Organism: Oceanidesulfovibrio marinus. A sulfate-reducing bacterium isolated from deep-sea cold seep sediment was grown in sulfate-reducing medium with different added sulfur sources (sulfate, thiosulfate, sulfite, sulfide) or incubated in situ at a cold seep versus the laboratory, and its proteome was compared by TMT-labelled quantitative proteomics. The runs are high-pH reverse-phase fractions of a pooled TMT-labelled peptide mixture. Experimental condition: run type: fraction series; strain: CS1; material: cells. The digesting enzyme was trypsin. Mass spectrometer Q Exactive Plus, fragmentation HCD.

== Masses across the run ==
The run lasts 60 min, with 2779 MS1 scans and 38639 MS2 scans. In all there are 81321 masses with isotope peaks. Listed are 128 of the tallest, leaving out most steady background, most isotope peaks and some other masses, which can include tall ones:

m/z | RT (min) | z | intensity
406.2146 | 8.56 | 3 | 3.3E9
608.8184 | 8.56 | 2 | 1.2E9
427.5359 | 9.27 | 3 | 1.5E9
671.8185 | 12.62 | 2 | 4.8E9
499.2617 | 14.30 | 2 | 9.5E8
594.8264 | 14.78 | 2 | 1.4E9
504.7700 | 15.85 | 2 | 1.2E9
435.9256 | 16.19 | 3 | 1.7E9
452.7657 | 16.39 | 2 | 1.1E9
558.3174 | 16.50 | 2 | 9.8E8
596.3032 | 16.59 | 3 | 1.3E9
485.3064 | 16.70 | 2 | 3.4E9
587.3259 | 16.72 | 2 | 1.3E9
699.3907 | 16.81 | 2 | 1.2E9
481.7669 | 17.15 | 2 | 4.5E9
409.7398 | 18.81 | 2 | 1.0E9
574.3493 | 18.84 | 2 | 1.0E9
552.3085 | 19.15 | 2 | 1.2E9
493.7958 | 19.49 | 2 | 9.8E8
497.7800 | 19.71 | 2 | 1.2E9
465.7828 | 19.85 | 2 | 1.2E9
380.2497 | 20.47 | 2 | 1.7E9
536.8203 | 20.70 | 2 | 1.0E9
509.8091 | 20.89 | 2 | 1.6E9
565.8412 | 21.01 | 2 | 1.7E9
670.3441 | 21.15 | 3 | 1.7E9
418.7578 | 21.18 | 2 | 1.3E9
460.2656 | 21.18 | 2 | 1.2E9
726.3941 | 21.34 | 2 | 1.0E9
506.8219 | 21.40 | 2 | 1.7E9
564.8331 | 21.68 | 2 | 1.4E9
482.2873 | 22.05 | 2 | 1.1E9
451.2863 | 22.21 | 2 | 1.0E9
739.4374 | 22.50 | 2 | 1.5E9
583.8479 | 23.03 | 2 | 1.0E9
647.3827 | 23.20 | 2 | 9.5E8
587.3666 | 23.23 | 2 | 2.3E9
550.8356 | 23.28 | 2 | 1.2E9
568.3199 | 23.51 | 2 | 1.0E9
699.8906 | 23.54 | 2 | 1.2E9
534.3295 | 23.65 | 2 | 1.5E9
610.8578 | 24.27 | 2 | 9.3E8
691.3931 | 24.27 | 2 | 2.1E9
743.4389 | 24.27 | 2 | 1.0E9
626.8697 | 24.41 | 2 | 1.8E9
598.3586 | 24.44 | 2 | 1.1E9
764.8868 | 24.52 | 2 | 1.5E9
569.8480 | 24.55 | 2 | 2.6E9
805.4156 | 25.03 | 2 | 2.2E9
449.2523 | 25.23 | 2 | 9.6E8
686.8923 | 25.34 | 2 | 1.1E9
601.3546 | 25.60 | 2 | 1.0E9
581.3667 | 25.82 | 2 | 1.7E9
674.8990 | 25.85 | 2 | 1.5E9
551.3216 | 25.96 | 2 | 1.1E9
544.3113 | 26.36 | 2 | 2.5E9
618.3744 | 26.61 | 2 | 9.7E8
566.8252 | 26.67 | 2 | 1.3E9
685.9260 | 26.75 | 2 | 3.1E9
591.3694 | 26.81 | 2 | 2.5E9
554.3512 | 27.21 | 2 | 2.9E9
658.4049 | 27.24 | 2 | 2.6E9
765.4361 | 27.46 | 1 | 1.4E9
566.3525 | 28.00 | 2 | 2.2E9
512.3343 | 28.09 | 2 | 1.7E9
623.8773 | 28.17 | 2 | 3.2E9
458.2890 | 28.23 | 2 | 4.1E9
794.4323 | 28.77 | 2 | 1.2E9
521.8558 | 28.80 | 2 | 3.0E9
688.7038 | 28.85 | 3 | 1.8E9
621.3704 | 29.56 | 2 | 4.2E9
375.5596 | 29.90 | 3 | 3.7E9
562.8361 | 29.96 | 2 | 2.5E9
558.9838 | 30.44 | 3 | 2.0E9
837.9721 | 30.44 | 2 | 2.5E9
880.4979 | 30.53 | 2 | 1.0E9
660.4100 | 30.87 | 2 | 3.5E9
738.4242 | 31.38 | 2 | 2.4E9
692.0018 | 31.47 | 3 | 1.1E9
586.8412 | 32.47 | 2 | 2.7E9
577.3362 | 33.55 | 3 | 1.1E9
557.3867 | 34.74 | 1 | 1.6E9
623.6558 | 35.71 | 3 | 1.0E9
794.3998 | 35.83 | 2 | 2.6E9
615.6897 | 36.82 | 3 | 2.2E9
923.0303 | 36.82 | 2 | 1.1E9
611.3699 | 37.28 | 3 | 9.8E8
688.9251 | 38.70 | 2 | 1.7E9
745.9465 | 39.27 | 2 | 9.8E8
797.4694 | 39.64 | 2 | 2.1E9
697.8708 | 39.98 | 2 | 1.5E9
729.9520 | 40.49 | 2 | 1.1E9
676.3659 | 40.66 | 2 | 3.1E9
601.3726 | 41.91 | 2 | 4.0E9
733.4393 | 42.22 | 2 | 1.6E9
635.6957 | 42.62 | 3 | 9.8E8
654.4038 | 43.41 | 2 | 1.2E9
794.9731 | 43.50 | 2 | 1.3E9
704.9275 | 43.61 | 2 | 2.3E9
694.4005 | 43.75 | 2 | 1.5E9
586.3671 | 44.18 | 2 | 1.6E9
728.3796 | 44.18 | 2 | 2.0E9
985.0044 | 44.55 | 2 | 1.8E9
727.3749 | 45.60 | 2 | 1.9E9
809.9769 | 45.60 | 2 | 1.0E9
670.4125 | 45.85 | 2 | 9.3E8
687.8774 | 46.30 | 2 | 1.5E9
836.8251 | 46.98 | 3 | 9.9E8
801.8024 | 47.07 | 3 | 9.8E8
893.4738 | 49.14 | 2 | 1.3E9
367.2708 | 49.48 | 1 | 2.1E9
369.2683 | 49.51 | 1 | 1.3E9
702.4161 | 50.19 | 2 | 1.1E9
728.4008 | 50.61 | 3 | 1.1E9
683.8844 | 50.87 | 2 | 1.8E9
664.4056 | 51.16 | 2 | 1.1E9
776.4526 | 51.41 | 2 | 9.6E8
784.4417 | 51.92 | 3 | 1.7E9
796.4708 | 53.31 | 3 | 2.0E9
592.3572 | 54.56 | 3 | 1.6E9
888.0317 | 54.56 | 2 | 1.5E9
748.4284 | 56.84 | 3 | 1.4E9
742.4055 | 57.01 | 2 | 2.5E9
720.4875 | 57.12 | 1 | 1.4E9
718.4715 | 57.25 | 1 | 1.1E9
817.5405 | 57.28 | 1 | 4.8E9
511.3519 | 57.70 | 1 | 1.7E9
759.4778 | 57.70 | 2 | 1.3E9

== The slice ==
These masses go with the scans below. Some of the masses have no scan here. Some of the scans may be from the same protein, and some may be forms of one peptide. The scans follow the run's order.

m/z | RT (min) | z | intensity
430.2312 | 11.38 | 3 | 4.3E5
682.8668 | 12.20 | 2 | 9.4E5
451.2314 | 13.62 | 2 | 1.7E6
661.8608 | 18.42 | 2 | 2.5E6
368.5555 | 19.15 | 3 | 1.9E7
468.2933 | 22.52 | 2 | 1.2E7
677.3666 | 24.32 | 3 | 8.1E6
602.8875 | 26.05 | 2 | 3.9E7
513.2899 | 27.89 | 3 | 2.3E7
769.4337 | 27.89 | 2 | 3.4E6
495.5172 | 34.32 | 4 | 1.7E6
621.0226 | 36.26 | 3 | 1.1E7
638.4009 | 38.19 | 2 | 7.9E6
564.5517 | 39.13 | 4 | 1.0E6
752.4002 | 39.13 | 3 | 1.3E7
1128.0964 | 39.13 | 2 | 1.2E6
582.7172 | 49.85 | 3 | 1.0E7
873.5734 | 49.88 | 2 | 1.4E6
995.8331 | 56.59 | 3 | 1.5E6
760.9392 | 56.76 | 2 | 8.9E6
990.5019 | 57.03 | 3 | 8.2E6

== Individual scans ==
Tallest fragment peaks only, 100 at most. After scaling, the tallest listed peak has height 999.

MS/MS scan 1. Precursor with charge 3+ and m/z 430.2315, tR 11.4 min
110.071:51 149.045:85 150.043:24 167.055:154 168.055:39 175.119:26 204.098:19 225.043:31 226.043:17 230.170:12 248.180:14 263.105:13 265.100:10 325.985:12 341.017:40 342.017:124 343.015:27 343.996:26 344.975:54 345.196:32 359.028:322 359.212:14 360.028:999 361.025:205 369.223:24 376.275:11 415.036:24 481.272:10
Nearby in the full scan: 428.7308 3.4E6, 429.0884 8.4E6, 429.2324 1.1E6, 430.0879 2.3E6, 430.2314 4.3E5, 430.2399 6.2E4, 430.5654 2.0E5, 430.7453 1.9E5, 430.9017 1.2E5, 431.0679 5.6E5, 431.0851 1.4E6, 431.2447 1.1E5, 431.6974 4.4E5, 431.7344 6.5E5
Candidate: [+229.1629]-MDIGHHPPR - highly likely, 90%
From: Glycosyltransferase RgtA/B/C/D-like domain-containing protein (E8L03_14885, A0ABX6NKA7)
Fragment annotation: 110.071 = imm(H) | 175.119 = y1 | 369.223 = y3 | 230.170 = intact tag

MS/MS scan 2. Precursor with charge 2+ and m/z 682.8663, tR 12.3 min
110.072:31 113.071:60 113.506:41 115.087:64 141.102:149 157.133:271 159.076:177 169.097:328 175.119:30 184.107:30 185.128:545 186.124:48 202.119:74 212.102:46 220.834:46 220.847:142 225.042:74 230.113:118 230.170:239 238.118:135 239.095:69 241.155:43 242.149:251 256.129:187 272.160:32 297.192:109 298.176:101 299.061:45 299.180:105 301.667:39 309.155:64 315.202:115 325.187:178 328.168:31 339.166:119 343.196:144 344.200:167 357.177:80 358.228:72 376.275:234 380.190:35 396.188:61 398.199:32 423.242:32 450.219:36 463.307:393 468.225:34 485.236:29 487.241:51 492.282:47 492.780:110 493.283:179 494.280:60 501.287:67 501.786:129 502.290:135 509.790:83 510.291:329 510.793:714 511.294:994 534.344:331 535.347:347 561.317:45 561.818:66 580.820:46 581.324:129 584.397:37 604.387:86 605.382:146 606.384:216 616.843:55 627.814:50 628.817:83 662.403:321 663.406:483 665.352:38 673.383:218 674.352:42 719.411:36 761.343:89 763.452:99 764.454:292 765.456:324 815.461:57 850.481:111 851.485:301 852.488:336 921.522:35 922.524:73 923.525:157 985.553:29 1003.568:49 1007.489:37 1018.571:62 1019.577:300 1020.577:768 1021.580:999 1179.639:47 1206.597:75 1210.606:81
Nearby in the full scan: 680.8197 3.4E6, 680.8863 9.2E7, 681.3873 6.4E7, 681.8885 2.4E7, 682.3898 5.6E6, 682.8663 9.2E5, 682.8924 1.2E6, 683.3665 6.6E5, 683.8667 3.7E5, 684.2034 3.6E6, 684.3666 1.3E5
Candidate: [+229.1629]-QC[+57.0215]QDVEK[+229.1629] - highly likely, 90%
From: Ribonuclease G (E8L03_17115, A0ABX6NIP4)
Fragment annotation: 230.170 = intact tag | 376.275 = y1 | 761.343 = b4 | 604.387 = y3 | 358.228 = b1 | 674.352 = p-NH3^2 | 719.411 = y4

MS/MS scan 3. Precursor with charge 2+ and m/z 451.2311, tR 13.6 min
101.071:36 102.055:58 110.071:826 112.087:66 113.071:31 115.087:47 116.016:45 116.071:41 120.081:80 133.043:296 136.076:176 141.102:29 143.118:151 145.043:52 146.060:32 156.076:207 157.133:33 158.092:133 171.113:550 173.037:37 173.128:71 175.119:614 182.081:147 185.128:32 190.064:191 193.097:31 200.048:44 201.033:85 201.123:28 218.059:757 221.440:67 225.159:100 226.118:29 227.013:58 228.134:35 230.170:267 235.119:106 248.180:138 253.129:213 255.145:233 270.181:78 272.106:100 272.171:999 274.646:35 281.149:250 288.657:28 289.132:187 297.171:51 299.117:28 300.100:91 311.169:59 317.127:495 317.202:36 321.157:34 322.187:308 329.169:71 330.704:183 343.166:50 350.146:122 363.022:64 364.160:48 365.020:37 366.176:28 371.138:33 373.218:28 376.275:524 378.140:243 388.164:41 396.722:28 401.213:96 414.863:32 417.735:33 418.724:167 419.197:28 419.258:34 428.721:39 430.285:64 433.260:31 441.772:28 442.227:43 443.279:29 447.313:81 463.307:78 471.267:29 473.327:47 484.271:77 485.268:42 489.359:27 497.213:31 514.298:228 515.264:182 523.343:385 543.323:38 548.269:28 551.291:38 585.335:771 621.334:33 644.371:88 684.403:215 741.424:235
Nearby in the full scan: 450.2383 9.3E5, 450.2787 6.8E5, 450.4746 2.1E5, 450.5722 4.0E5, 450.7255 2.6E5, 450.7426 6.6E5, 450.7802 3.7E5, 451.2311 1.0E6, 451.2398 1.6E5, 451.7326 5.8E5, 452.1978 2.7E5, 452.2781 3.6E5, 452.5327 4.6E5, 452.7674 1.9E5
Candidate: C[+57.0215]GVALEPR - almost certain, 99%
From: DNA helicase UvrD (E8L03_15535, A0ABX6NKU3)
Fragment annotation: 272.171 = y2 | 585.335 = y5 | 218.059 = b2 | 175.119 = y1 | 171.113 = internal VA | 317.127 = b3 | 133.043 = a1 | 741.424 = y7 | 255.145 = y2-NH3 | 514.298 = y4 | 684.403 = y6 | 190.064 = a2 | 289.132 = a3 | 143.118 = internal VA-CO | 158.092 = y1-NH3 | 401.213 = y3 | 112.087 = imm(R-NH3) | 102.055 = imm(E) | 200.048 = b2-H2O | 442.227 = p-H2O^2 | 388.164 = b4 | 228.134 = internal GVA | 157.133 = internal AL-CO | 185.128 = internal AL | 299.117 = b3-H2O

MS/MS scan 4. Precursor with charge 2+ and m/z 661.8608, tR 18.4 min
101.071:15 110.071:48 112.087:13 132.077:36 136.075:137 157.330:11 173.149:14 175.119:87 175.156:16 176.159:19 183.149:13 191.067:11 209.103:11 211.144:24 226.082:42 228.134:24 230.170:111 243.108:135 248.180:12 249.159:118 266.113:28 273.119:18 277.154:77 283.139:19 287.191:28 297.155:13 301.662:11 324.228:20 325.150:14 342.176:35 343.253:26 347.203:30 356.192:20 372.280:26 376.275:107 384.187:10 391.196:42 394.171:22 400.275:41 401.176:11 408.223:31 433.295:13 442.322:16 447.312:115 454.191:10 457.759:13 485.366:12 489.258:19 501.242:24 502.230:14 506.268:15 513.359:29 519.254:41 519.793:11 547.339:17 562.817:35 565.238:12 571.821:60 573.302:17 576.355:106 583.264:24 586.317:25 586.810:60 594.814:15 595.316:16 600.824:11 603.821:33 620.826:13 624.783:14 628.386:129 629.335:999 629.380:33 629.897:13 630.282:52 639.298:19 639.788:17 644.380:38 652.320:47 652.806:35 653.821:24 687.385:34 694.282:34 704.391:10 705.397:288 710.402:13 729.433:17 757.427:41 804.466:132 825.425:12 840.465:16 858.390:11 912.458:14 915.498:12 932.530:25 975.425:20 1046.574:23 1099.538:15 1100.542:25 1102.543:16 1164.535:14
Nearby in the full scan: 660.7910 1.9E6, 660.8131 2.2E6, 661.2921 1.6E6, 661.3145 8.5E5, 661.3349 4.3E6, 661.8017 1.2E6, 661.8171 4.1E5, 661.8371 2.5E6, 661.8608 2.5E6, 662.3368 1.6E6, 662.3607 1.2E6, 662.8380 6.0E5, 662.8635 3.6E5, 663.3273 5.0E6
Candidate: YLNQVEEAK[+229.1629] - almost certain, 99%
From: Threonine--tRNA ligase (thrS, A0ABX6NJM7)
Fragment annotation: 705.397 = y4 | 136.075 = imm(Y) | 804.466 = y5 | 249.159 = a2 | 447.312 = y2 | 230.170 = intact tag | 376.275 = y1 | 576.355 = y3 | 277.154 = b2 | 571.821 = y8-NH3^2 | 391.196 = b3 | 519.254 = b4 | 342.176 = internal NQV | 687.385 = y4-H2O | 932.530 = y6 | 501.242 = b4-H2O | 1046.574 = y7 | 356.192 = internal LNQ | 101.071 = imm(Q) | 502.230 = b4-NH3 | 457.759 = y6-H2O^2 | 915.498 = y6-NH3 | 858.390 = b7-H2O

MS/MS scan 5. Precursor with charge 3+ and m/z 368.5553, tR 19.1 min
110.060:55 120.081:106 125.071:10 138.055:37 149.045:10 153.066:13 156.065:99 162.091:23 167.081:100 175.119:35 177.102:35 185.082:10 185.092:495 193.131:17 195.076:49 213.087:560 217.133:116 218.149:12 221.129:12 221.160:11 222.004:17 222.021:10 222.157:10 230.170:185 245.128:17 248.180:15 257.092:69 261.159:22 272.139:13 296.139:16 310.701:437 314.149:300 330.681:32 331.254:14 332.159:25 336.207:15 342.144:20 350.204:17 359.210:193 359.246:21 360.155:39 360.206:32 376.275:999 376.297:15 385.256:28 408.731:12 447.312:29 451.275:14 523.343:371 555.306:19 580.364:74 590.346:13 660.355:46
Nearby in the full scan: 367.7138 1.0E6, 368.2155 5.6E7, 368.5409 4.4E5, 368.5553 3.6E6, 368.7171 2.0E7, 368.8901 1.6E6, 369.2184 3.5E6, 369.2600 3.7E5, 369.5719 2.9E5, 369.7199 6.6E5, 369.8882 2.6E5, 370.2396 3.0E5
Candidate: unassigned

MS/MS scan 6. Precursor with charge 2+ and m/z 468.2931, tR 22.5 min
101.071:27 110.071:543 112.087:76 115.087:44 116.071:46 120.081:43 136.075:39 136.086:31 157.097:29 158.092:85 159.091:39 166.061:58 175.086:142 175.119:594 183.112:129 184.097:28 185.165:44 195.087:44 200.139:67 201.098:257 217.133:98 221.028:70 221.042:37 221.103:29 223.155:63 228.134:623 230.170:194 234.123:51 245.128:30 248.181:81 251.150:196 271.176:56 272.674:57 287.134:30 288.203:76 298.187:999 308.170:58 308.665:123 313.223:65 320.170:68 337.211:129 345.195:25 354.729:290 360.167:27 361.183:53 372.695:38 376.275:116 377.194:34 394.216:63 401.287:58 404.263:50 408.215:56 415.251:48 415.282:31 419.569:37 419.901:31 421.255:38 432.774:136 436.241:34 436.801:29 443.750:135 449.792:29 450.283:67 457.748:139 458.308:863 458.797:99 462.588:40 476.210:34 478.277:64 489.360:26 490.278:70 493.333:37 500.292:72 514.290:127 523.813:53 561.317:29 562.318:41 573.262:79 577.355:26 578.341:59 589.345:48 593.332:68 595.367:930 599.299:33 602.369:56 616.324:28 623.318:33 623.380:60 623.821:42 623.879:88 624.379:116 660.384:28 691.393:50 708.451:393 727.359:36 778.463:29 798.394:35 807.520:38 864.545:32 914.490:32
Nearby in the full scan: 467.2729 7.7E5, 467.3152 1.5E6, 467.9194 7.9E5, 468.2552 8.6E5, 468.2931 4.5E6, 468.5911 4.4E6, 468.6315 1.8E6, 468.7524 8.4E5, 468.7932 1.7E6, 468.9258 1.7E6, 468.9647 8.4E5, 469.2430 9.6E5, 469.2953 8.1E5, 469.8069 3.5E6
Candidate: AGVLHGLLR - almost certain, 99%
From: Threonine--tRNA ligase (thrS, A0ABX6NJM7)
Fragment annotation: 298.187 = y5^2 | 595.367 = y5 | 458.308 = y4 | 228.134 = b3 | 175.119 = y1 | 110.071 = imm(H) | 708.451 = y6 | 354.729 = y6^2 | 251.150 = internal LH | 432.774 = y8^2 | 158.092 = y1-NH3 | 112.087 = imm(R-NH3) | 288.203 = y2 | 200.139 = a3 | 450.283 = a5 | 478.277 = b5 | 223.155 = internal LH-CO | 578.341 = y5-NH3 | 308.170 = internal LHG | 401.287 = y3 | 271.176 = y2-NH3 | 404.263 = y7^2 | 195.087 = internal HG | 421.255 = internal LHGL | 807.520 = y7 | 864.545 = y8 | 157.097 = internal GV | 101.071 = a2

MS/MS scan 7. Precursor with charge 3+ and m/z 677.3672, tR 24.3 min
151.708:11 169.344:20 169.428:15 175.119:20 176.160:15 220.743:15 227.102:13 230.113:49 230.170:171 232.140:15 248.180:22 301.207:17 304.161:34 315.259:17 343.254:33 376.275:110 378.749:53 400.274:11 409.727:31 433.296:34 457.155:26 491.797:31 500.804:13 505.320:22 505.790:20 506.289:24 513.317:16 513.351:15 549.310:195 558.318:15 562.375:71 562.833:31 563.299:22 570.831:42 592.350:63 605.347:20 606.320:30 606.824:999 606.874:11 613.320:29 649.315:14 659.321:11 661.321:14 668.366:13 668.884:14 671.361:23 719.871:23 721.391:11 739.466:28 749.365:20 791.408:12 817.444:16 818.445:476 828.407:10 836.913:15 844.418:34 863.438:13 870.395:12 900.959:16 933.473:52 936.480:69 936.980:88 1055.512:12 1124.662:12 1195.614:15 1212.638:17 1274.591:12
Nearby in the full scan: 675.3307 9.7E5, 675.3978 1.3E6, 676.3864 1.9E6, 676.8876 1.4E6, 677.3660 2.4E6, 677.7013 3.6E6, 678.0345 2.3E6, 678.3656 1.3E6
Candidate: [+229.1629]-LGISRPEDDPESEK[+229.1629] - almost certain, 99%
From: DNA helicase UvrD (E8L03_15535, A0ABX6NKU3)
Fragment annotation: 606.824 = b9^2 | 818.445 = y5 | 549.310 = b8^2 | 230.170 = intact tag | 376.275 = y1 | 592.350 = y3 | 378.749 = b5^2 | 933.473 = y6 | 844.418 = y13^2 | 343.254 = b1 | 491.797 = b7^2 | 409.727 = y5^2 | 739.466 = b5-NH3 | 457.155 = internal PEDD | 719.871 = b11^2 | 671.361 = p-H2O^3 | 505.320 = y2 | 315.259 = a1 | 1212.638 = b9 | 1195.614 = b9-NH3 | 227.102 = internal PE | 1274.591 = y9 | 721.391 = y4 | 400.274 = b2

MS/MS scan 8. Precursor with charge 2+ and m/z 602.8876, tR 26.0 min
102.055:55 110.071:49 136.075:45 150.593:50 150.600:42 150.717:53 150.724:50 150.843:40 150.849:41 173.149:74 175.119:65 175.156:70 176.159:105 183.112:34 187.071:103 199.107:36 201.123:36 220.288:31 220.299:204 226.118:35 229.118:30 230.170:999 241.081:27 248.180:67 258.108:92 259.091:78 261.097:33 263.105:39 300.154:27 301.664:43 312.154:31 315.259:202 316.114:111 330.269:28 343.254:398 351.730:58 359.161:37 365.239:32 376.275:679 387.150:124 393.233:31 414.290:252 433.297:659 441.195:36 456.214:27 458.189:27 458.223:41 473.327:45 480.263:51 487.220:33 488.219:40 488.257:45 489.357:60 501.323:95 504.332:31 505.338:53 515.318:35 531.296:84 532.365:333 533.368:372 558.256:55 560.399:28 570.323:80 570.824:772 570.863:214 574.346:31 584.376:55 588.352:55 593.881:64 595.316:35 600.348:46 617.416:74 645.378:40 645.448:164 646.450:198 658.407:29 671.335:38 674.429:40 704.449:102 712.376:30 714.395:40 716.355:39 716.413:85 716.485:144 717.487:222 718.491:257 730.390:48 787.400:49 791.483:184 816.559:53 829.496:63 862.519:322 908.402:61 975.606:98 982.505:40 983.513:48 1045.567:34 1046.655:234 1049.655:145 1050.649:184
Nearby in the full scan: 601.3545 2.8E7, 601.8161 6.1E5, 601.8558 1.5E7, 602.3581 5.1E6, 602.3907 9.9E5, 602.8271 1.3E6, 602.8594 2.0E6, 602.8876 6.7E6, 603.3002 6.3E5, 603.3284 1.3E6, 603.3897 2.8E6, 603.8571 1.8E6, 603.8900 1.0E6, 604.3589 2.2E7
Candidate: [+229.1629]-IASSGALK[+229.1629] - almost certain, 99%
From: Threonine--tRNA ligase (thrS, A0ABX6NJM7)
Fragment annotation: 230.170 = intact tag | 376.275 = y1 | 343.254 = b1 | 862.519 = y7 | 414.290 = b2 | 315.259 = a1 | 791.483 = y6 | 704.449 = y5 | 501.323 = b3 | 716.413 = b6 | 617.416 = y4 | 593.881 = p-H2O^2 | 829.496 = b7 | 489.357 = y2 | 588.352 = b4 | 473.327 = a3 | 645.378 = b5 | 560.399 = y3

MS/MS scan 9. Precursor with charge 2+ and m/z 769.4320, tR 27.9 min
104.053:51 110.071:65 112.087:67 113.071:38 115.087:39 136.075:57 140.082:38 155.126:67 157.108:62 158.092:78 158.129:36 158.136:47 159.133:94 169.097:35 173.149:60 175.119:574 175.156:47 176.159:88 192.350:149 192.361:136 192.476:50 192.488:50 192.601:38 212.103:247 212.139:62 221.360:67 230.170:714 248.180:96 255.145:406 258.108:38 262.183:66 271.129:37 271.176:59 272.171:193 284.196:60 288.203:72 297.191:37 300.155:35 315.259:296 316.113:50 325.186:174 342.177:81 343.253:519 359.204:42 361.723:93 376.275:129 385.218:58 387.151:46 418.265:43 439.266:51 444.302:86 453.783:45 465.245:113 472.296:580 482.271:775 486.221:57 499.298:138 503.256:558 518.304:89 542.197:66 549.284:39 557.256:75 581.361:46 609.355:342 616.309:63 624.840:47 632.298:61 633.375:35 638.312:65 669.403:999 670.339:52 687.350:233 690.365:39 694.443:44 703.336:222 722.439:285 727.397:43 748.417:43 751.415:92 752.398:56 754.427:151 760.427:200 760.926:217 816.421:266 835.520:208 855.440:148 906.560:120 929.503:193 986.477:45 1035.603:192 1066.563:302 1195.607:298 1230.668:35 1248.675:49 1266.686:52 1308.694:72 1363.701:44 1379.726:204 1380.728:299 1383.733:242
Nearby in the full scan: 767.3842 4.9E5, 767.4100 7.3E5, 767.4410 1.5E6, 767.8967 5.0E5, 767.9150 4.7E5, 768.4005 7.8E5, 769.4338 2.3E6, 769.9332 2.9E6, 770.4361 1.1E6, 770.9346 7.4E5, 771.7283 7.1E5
Candidate: [+229.1629]-IEHLIAEGSSPR - almost certain, 99%
From: DNA helicase UvrD (E8L03_15535, A0ABX6NKU3)
Fragment annotation: 230.170 = intact tag | 472.296 = b2 | 175.119 = y1 | 503.256 = y5 | 343.253 = b1 | 255.145 = y2-NH3 | 609.355 = b3 | 1066.563 = y10 | 1195.607 = y11 | 315.259 = a1 | 722.439 = b4 | 816.421 = y8 | 703.336 = y7 | 760.926 = p-H2O^2 13C | 835.520 = b5 | 760.427 = p-H2O^2 | 272.171 = y2 | 929.503 = y9 | 1035.603 = b7 | 906.560 = b6 | 518.304 = b7^2 | 444.302 = a2 | 342.177 = y3-NH3 | 158.092 = y1-NH3 | 112.087 = imm(R-NH3) | 110.071 = imm(H) | 157.108 = y1-H2O | 632.298 = y6 | 1266.686 = b10 | 1248.675 = b10-H2O | 624.840 = b10-H2O^2 | 581.361 = a3 | 453.783 = b6^2 | 694.443 = a4 | 359.204 = y3 | 258.108 = internal AEG

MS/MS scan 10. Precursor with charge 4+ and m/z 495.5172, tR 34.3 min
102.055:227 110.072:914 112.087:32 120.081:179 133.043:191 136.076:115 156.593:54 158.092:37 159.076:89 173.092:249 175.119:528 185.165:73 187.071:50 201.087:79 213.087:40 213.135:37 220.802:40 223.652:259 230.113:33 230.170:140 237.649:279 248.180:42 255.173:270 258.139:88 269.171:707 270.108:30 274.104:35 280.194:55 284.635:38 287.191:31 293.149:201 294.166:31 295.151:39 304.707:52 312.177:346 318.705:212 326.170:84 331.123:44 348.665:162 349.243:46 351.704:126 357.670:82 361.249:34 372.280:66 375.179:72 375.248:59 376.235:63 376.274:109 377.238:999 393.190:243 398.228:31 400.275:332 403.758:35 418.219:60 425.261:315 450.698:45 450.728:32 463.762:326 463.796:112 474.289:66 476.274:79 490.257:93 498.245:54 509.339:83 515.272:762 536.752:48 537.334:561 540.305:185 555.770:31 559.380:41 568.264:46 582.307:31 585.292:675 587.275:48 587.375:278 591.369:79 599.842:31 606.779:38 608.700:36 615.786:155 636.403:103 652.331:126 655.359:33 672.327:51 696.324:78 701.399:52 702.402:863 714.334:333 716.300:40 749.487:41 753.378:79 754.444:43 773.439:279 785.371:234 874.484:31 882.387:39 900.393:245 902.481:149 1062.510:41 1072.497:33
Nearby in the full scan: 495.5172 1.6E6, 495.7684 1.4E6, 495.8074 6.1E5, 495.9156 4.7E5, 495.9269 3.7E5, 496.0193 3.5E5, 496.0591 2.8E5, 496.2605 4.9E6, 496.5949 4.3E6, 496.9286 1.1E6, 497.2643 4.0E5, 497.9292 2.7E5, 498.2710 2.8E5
Candidate: [+229.1629]-GLHVIGTGDFTHPGWR - almost certain, 99%
From: DNA helicase UvrD (E8L03_15535, A0ABX6NKU3)
Fragment annotation: 110.072 = imm(H) | 515.272 = y4 | 269.171 = b3^2 | 537.334 = b3 | 175.119 = y1 | 400.275 = b2 | 393.190 = internal THPG | 318.705 = b4^2 | 540.305 = b9^2 | 120.081 = imm(F) | 615.786 = y11^2 | 230.170 = intact tag | 652.331 = y5 | 636.403 = b4 | 258.139 = y4^2 | 509.339 = a3 | 753.378 = y6 | 372.280 = a2 | 418.219 = y3 | 375.248 = b5^2 | 498.245 = y4-NH3 | 672.327 = y12^2 | 587.275 = y10^2 | 536.752 = y9^2 | 331.123 = internal GTGD | 749.487 = b5 | 606.779 = y11-H2O^2 | 158.092 = y1-NH3 | 403.758 = b6^2 | 274.104 = internal TGD | 1072.497 = y9 | 655.359 = b11-H2O^2 | 112.087 = imm(R-NH3) | 450.728 = y7^2 | 287.191 = b1
Probable co-eluting peptide: [+229.1629]-FPLDAEC[+57.0215]LHR, charge 3, m/z 496.26; its peaks: 312.177 = y2 | 425.261 = y3 | 474.289 = b2 | 585.292 = y4 | 587.375 = b3 | 702.402 = b4 | 714.334 = y5 | 773.439 = b5 | 785.371 = y6 | 900.393 = y7 | 902.481 = b6 | 1062.510 = b7

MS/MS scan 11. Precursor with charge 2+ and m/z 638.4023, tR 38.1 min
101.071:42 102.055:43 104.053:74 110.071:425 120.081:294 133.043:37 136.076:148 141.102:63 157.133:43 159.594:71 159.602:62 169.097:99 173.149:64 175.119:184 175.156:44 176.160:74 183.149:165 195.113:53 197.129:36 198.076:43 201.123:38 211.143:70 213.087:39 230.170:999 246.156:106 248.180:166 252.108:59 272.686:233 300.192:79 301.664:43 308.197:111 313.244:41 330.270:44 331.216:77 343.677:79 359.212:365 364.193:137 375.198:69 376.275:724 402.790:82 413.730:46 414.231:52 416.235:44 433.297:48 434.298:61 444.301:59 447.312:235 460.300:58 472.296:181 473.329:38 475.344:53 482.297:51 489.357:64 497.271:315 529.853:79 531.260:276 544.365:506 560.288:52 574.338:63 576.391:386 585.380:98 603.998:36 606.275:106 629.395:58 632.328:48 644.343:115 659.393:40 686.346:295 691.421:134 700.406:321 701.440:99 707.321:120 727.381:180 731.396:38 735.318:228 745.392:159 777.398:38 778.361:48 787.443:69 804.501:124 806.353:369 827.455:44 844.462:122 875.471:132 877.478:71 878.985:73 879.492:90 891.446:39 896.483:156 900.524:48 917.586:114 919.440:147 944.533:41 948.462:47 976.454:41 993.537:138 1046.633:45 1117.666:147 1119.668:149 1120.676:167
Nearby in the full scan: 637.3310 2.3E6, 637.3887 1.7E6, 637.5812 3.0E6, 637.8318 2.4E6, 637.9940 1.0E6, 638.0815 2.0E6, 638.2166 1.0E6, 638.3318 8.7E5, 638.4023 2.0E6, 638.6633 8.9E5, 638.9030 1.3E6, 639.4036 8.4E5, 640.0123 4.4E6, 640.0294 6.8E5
Candidate: [+229.1629]-EIIDSLK[+229.1629] - almost certain, 99%
From: Ribonuclease G (E8L03_17115, A0ABX6NIP4)
Fragment annotation: 230.170 = intact tag | 376.275 = y1 | 576.391 = y3 | 359.212 = b1 | 700.406 = b4 | 472.296 = b2 | 691.421 = y4 | 804.501 = y5 | 917.586 = y6 | 585.380 = b3 | 331.216 = a1 | 787.443 = b5 | 489.357 = y2 | 444.301 = a2 | 629.395 = p-H2O^2 | 900.524 = b6 | 102.055 = imm(E)
Probable co-eluting peptide: [+229.1629]-DADITVVMGVNHQDYDPAK[+229.1629], charge 4, m/z 637.33; its peaks: 416.235 = b2 | 447.312 = y2 | 531.260 = b3 | 544.365 = y3 | 644.343 = b4 | 659.393 = y4 | 745.392 = b5 | 844.462 = b6

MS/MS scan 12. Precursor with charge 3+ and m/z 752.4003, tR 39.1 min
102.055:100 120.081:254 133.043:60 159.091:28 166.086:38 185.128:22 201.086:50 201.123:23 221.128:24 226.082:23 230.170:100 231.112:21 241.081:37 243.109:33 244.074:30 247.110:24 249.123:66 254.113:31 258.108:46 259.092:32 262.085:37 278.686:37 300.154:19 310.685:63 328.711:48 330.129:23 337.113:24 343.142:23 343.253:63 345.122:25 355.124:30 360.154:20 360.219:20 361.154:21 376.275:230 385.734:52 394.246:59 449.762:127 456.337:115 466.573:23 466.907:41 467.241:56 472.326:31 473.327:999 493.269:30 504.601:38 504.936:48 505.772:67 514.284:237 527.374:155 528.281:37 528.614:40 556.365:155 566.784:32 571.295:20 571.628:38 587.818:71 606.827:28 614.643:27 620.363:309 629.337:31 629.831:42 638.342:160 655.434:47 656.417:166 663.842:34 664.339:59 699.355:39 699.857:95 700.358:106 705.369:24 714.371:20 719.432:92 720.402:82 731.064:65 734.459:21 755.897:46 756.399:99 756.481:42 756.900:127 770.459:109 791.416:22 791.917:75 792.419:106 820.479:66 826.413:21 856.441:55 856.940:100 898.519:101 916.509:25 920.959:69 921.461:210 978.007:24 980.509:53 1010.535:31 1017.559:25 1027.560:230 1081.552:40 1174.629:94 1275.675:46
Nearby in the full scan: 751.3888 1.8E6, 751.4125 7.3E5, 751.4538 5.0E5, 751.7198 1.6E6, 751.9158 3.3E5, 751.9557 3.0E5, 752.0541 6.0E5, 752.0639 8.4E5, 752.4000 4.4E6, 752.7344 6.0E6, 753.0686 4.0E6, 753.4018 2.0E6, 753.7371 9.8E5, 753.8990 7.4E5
Candidate: [+229.1629]-IIAENQEFTC[+57.0215]TVM[+15.9949]PK[+229.1629] - almost certain, 99%
From: Threonine--tRNA ligase (thrS, A0ABX6NJM7)
Fragment annotation: 473.327 = y2 | 620.363 = y3 | 120.081 = imm(F) | 376.275 = y1 | 1027.560 = b7 | 656.417 = b4 | 527.374 = b3 | 556.365 = y3-CH4SO | 456.337 = b2 | 770.459 = b5 | 898.519 = b6 | 102.055 = imm(E) | 230.170 = intact tag | 1174.629 = b8 | 719.432 = y4 | 249.123 = internal FT | 820.479 = y5 | 731.064 = p-CH4SO^3 | 343.253 = b1 | 310.685 = y3^2 | 133.043 = imm(C(cam)) | 980.509 = y6 | 201.086 = internal AE | 655.434 = y4-CH4SO | 258.108 = internal QE | 1275.675 = b9 | 756.481 = y5-CH4SO | 1081.552 = y7 | 278.686 = y3-CH4SO^2 | 262.085 = internal TC[+57.0215] | 243.109 = internal NQ | 1010.535 = b7-NH3 | 244.074 = internal TC[+57.0215]-H2O | 1017.559 = y7-CH4SO | 916.509 = y6-CH4SO | 221.128 = internal FT-CO | 247.110 = internal VM[+15.9949] | 343.142 = internal C[+57.0215]TV-H2O | 201.123 = internal TV | 185.128 = internal IA | 231.112 = internal FT-H2O | 361.154 = internal C[+57.0215]TV | 360.219 = y4^2

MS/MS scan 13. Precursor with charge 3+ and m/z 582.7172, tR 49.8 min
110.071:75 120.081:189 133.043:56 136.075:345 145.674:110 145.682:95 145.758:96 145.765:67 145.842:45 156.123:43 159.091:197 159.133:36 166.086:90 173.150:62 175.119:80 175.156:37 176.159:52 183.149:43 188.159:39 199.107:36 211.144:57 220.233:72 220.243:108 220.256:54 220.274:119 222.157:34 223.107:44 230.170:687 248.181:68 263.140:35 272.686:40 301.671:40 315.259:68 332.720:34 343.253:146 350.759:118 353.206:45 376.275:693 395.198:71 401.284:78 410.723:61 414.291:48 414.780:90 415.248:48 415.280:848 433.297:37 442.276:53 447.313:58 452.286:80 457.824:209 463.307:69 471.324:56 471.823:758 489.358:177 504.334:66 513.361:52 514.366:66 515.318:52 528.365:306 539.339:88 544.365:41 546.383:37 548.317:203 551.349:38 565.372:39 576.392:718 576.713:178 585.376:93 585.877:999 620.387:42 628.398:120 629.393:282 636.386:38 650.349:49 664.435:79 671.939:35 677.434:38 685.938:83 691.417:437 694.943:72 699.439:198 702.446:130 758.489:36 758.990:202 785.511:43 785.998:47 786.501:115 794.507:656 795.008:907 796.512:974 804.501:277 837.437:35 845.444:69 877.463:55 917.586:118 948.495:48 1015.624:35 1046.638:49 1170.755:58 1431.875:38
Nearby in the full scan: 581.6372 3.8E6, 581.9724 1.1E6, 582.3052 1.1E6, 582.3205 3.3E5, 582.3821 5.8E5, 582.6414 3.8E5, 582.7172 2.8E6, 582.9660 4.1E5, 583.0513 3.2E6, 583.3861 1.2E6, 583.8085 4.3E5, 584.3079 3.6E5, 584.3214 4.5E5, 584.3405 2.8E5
Compared with scan 11, the neutral mass is about 470.34 Da heavier. The peaks in common include that scan's y1, y2, y3, y4, y5 and y6. Shifted by that mass: that scan's b4 to 1170.755 (b6 here).
Candidate: [+229.1629]-LK[+229.1629]EIIDSLK[+229.1629] - almost certain, 99%
From: Ribonuclease G (E8L03_17115, A0ABX6NIP4)
Fragment annotation: 585.877 = b6^2 | 415.280 = b3^2 | 471.823 = b4^2 | 576.392 = y3 | 376.275 = y1 | 230.170 = intact tag | 691.417 = y4 | 528.365 = b5^2 | 629.393 = b7^2 | 804.501 = y5 | 576.713 = p-H2O^3 | 489.358 = y2 | 343.253 = b1 | 702.446 = y8^2 | 917.586 = y6 | 350.759 = b2^2 | 685.938 = b8^2 | 463.307 = b4-NH3^2 | 315.259 = a1 | 1170.755 = b6 | 620.387 = b7-H2O^2

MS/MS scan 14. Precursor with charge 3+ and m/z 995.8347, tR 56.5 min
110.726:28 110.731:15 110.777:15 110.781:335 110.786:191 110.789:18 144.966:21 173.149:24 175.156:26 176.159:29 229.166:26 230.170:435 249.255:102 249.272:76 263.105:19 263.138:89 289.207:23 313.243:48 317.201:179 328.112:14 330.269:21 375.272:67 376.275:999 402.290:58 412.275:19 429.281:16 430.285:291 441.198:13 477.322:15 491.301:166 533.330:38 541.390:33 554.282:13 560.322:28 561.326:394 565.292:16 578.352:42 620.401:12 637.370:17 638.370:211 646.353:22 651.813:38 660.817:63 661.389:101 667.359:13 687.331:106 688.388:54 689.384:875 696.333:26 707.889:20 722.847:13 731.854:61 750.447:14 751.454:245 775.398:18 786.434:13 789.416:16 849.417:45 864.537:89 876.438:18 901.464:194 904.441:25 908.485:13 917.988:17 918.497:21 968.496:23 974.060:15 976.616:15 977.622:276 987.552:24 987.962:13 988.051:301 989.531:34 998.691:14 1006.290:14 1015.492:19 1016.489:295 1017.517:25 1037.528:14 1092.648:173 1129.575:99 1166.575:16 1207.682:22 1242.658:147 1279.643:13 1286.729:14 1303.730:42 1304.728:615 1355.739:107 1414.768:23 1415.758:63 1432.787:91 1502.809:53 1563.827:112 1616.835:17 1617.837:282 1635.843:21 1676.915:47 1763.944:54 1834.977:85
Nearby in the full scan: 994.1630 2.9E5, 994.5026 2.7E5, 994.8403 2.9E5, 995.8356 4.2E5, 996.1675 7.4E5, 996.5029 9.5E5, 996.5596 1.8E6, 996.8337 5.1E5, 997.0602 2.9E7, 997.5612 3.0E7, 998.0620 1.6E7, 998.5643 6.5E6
Candidate: [+229.1629]-NLGM[+15.9949]QSLDDTAAMILEEC[+57.0215]QK[+229.1629]PF - highly likely, 85%
From: Threonine--tRNA ligase (thrS, A0ABX6NJM7)
Fragment annotation: 230.170 = intact tag | 263.138 = y2 | 989.531 = b7 | 876.438 = b6 | 1166.575 = y7 | 789.416 = b5 | 1037.528 = y6 | 1279.643 = y8 | 908.485 = y5 | 620.401 = y3

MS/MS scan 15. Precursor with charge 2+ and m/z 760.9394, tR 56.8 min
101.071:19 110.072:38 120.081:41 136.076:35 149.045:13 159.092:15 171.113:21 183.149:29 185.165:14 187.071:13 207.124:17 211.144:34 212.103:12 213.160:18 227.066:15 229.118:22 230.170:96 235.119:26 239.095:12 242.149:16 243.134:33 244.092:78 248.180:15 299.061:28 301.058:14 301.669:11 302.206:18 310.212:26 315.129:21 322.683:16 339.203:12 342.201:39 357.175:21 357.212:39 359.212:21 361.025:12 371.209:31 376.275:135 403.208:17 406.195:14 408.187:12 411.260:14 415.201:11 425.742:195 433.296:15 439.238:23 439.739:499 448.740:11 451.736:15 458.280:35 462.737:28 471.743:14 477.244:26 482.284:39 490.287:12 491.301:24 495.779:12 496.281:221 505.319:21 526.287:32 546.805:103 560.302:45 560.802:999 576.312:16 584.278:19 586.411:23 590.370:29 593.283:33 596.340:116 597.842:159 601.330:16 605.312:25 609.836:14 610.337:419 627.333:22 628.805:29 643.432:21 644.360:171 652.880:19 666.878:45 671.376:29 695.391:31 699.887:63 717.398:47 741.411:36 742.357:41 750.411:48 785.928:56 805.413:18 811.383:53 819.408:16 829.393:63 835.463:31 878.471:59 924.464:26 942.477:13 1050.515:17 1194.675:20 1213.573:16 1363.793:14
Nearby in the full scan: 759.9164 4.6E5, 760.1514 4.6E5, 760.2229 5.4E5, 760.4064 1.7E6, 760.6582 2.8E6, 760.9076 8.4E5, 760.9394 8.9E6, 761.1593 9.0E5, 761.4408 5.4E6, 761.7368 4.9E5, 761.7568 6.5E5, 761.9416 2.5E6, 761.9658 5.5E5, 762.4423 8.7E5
Candidate: [+229.1629]-EVWPHLEVIGL - almost certain, 99%
From: DNA helicase UvrD (E8L03_15535, A0ABX6NKU3)
Fragment annotation: 560.802 = b7^2 | 439.739 = b5^2 | 610.337 = b8^2 | 496.281 = b6^2 | 644.360 = b3 | 230.170 = intact tag | 878.471 = b5 | 666.878 = b9^2 | 342.201 = internal LEV | 110.072 = imm(H) | 741.411 = b4 | 458.280 = b2 | 243.134 = internal LE | 695.391 = b10^2 | 235.119 = internal PH | 477.244 = internal PHLE | 229.118 = internal EV | 359.212 = b1 | 171.113 = y2-H2O | 213.160 = internal VI | 302.206 = y3 | 207.124 = internal PH-CO | 576.312 = internal PHLEV | 601.330 = b8-H2O^2 | 159.092 = imm(W) | 185.165 = internal VI-CO

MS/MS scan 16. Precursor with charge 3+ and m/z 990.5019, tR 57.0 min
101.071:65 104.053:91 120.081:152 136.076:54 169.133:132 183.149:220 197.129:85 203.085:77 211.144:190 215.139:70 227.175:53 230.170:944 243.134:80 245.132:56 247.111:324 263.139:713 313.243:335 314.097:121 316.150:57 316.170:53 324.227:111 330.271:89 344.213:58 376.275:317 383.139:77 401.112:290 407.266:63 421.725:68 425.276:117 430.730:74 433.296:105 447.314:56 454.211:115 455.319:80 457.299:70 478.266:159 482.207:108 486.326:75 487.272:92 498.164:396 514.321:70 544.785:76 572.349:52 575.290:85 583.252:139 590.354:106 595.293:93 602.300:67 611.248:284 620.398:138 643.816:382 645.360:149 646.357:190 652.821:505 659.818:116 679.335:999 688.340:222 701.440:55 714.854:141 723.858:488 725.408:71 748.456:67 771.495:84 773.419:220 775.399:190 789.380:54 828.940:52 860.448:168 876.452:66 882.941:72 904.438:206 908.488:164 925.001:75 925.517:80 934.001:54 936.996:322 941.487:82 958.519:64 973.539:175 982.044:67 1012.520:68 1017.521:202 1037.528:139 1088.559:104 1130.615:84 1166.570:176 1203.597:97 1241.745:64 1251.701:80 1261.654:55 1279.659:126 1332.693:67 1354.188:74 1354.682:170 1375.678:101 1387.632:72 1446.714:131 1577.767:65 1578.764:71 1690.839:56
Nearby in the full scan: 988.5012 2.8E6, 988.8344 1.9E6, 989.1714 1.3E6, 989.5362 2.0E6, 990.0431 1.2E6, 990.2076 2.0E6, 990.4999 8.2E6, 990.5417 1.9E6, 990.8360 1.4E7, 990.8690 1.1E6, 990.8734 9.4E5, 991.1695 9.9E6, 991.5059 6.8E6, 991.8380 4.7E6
Relative to scan 14, the neutral mass is about 16.00 Da lighter. Shared peaks include that scan's y2, y3, y5, y6, y7 and y8. Moved by the same mass: that scan's b5 to 773.419, b6 to 860.448, b7 to 973.539.
Candidate: [+229.1629]-NLGMQSLDDTAAMILEEC[+57.0215]QK[+229.1629]PF - almost certain, 99%
From: Threonine--tRNA ligase (thrS, A0ABX6NJM7)
Fragment annotation: 230.170 = intact tag | 263.139 = y2 | 773.419 = b5 | 646.357 = internal C[+57.0215]QK[+229.1629] | 775.399 = internal EC[+57.0215]QK[+229.1629] | 1166.570 = y7 | 973.539 = b7 | 1354.682 = b20^2 13C | 860.448 = b6 | 908.488 = y5 | 120.081 = imm(F) | 645.360 = b4 | 1037.528 = y6 | 620.398 = y3 | 1446.714 = b12 | 1279.659 = y8 | 1088.559 = b8 | 1375.678 = b11 | 1203.597 = b9 | 104.053 = imm(M) | 486.326 = a3 | 1354.188 = b20^2 | 1578.764 = b13 13C | 514.321 = b3 | 457.299 = b2 | 748.456 = y4 | 1577.767 = b13 | 101.071 = imm(Q) | 344.213 = b1 | 316.150 = internal SLD | 1690.839 = b14 | 1261.654 = y8-H2O | 316.170 = internal AMI

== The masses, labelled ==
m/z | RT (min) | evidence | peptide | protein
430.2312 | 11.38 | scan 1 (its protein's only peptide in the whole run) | [+229.1629]-MDIGHHPPR | Glycosyltransferase RgtA/B/C/D-like domain-containing protein (A0ABX6NKA7) (rests on one peptide)
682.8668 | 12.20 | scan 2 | [+229.1629]-QC[+57.0215]QDVEK[+229.1629] | Ribonuclease G (A0ABX6NIP4)
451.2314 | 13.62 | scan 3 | C[+57.0215]GVALEPR | DNA helicase UvrD (A0ABX6NKU3)
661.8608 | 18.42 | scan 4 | YLNQVEEAK[+229.1629] | thrS
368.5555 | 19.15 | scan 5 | unassigned | -
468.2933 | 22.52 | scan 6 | AGVLHGLLR | thrS
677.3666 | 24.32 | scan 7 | [+229.1629]-LGISRPEDDPESEK[+229.1629] | DNA helicase UvrD (A0ABX6NKU3)
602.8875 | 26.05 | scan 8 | [+229.1629]-IASSGALK[+229.1629] | thrS
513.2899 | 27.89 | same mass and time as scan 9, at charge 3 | [+229.1629]-IEHLIAEGSSPR | DNA helicase UvrD (A0ABX6NKU3)
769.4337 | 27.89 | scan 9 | [+229.1629]-IEHLIAEGSSPR | DNA helicase UvrD (A0ABX6NKU3)
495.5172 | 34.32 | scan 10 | [+229.1629]-GLHVIGTGDFTHPGWR | DNA helicase UvrD (A0ABX6NKU3)
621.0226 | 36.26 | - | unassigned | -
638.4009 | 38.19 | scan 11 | [+229.1629]-EIIDSLK[+229.1629] | Ribonuclease G (A0ABX6NIP4)
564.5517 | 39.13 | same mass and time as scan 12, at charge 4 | [+229.1629]-IIAENQEFTC[+57.0215]TVM[+15.9949]PK[+229.1629] | thrS
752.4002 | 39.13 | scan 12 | [+229.1629]-IIAENQEFTC[+57.0215]TVM[+15.9949]PK[+229.1629] | thrS
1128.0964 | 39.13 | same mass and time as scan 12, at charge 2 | [+229.1629]-IIAENQEFTC[+57.0215]TVM[+15.9949]PK[+229.1629] | thrS
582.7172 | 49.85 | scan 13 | [+229.1629]-LK[+229.1629]EIIDSLK[+229.1629] | Ribonuclease G (A0ABX6NIP4)
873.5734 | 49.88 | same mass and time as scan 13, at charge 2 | [+229.1629]-LK[+229.1629]EIIDSLK[+229.1629] | Ribonuclease G (A0ABX6NIP4)
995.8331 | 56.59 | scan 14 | [+229.1629]-NLGM[+15.9949]QSLDDTAAMILEEC[+57.0215]QK[+229.1629]PF | thrS
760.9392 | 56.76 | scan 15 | [+229.1629]-EVWPHLEVIGL | DNA helicase UvrD (A0ABX6NKU3)
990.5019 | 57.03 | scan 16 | [+229.1629]-NLGMQSLDDTAAMILEEC[+57.0215]QK[+229.1629]PF | thrS

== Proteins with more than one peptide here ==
- Scans 2, 11 and 13: 3 peptides of Ribonuclease G (E8L03_17115, A0ABX6NIP4). These scans cover residues 161-169 and 365-371 of its 487 residues.
- Scans 3, 7, 9, 10 and 15: 5 peptides of DNA helicase UvrD (E8L03_15535, A0ABX6NKU3). These scans cover residues 35-50, 284-291, 513-524, 733-743 and 883-896 of its 1097 residues.
- Scans 4, 6, 8, 12, 14 and 16: 5 peptides of Threonine--tRNA ligase (thrS, A0ABX6NJM7). These scans cover residues 127-141, 185-192, 230-238, 366-374 and 613-634 of its 651 residues.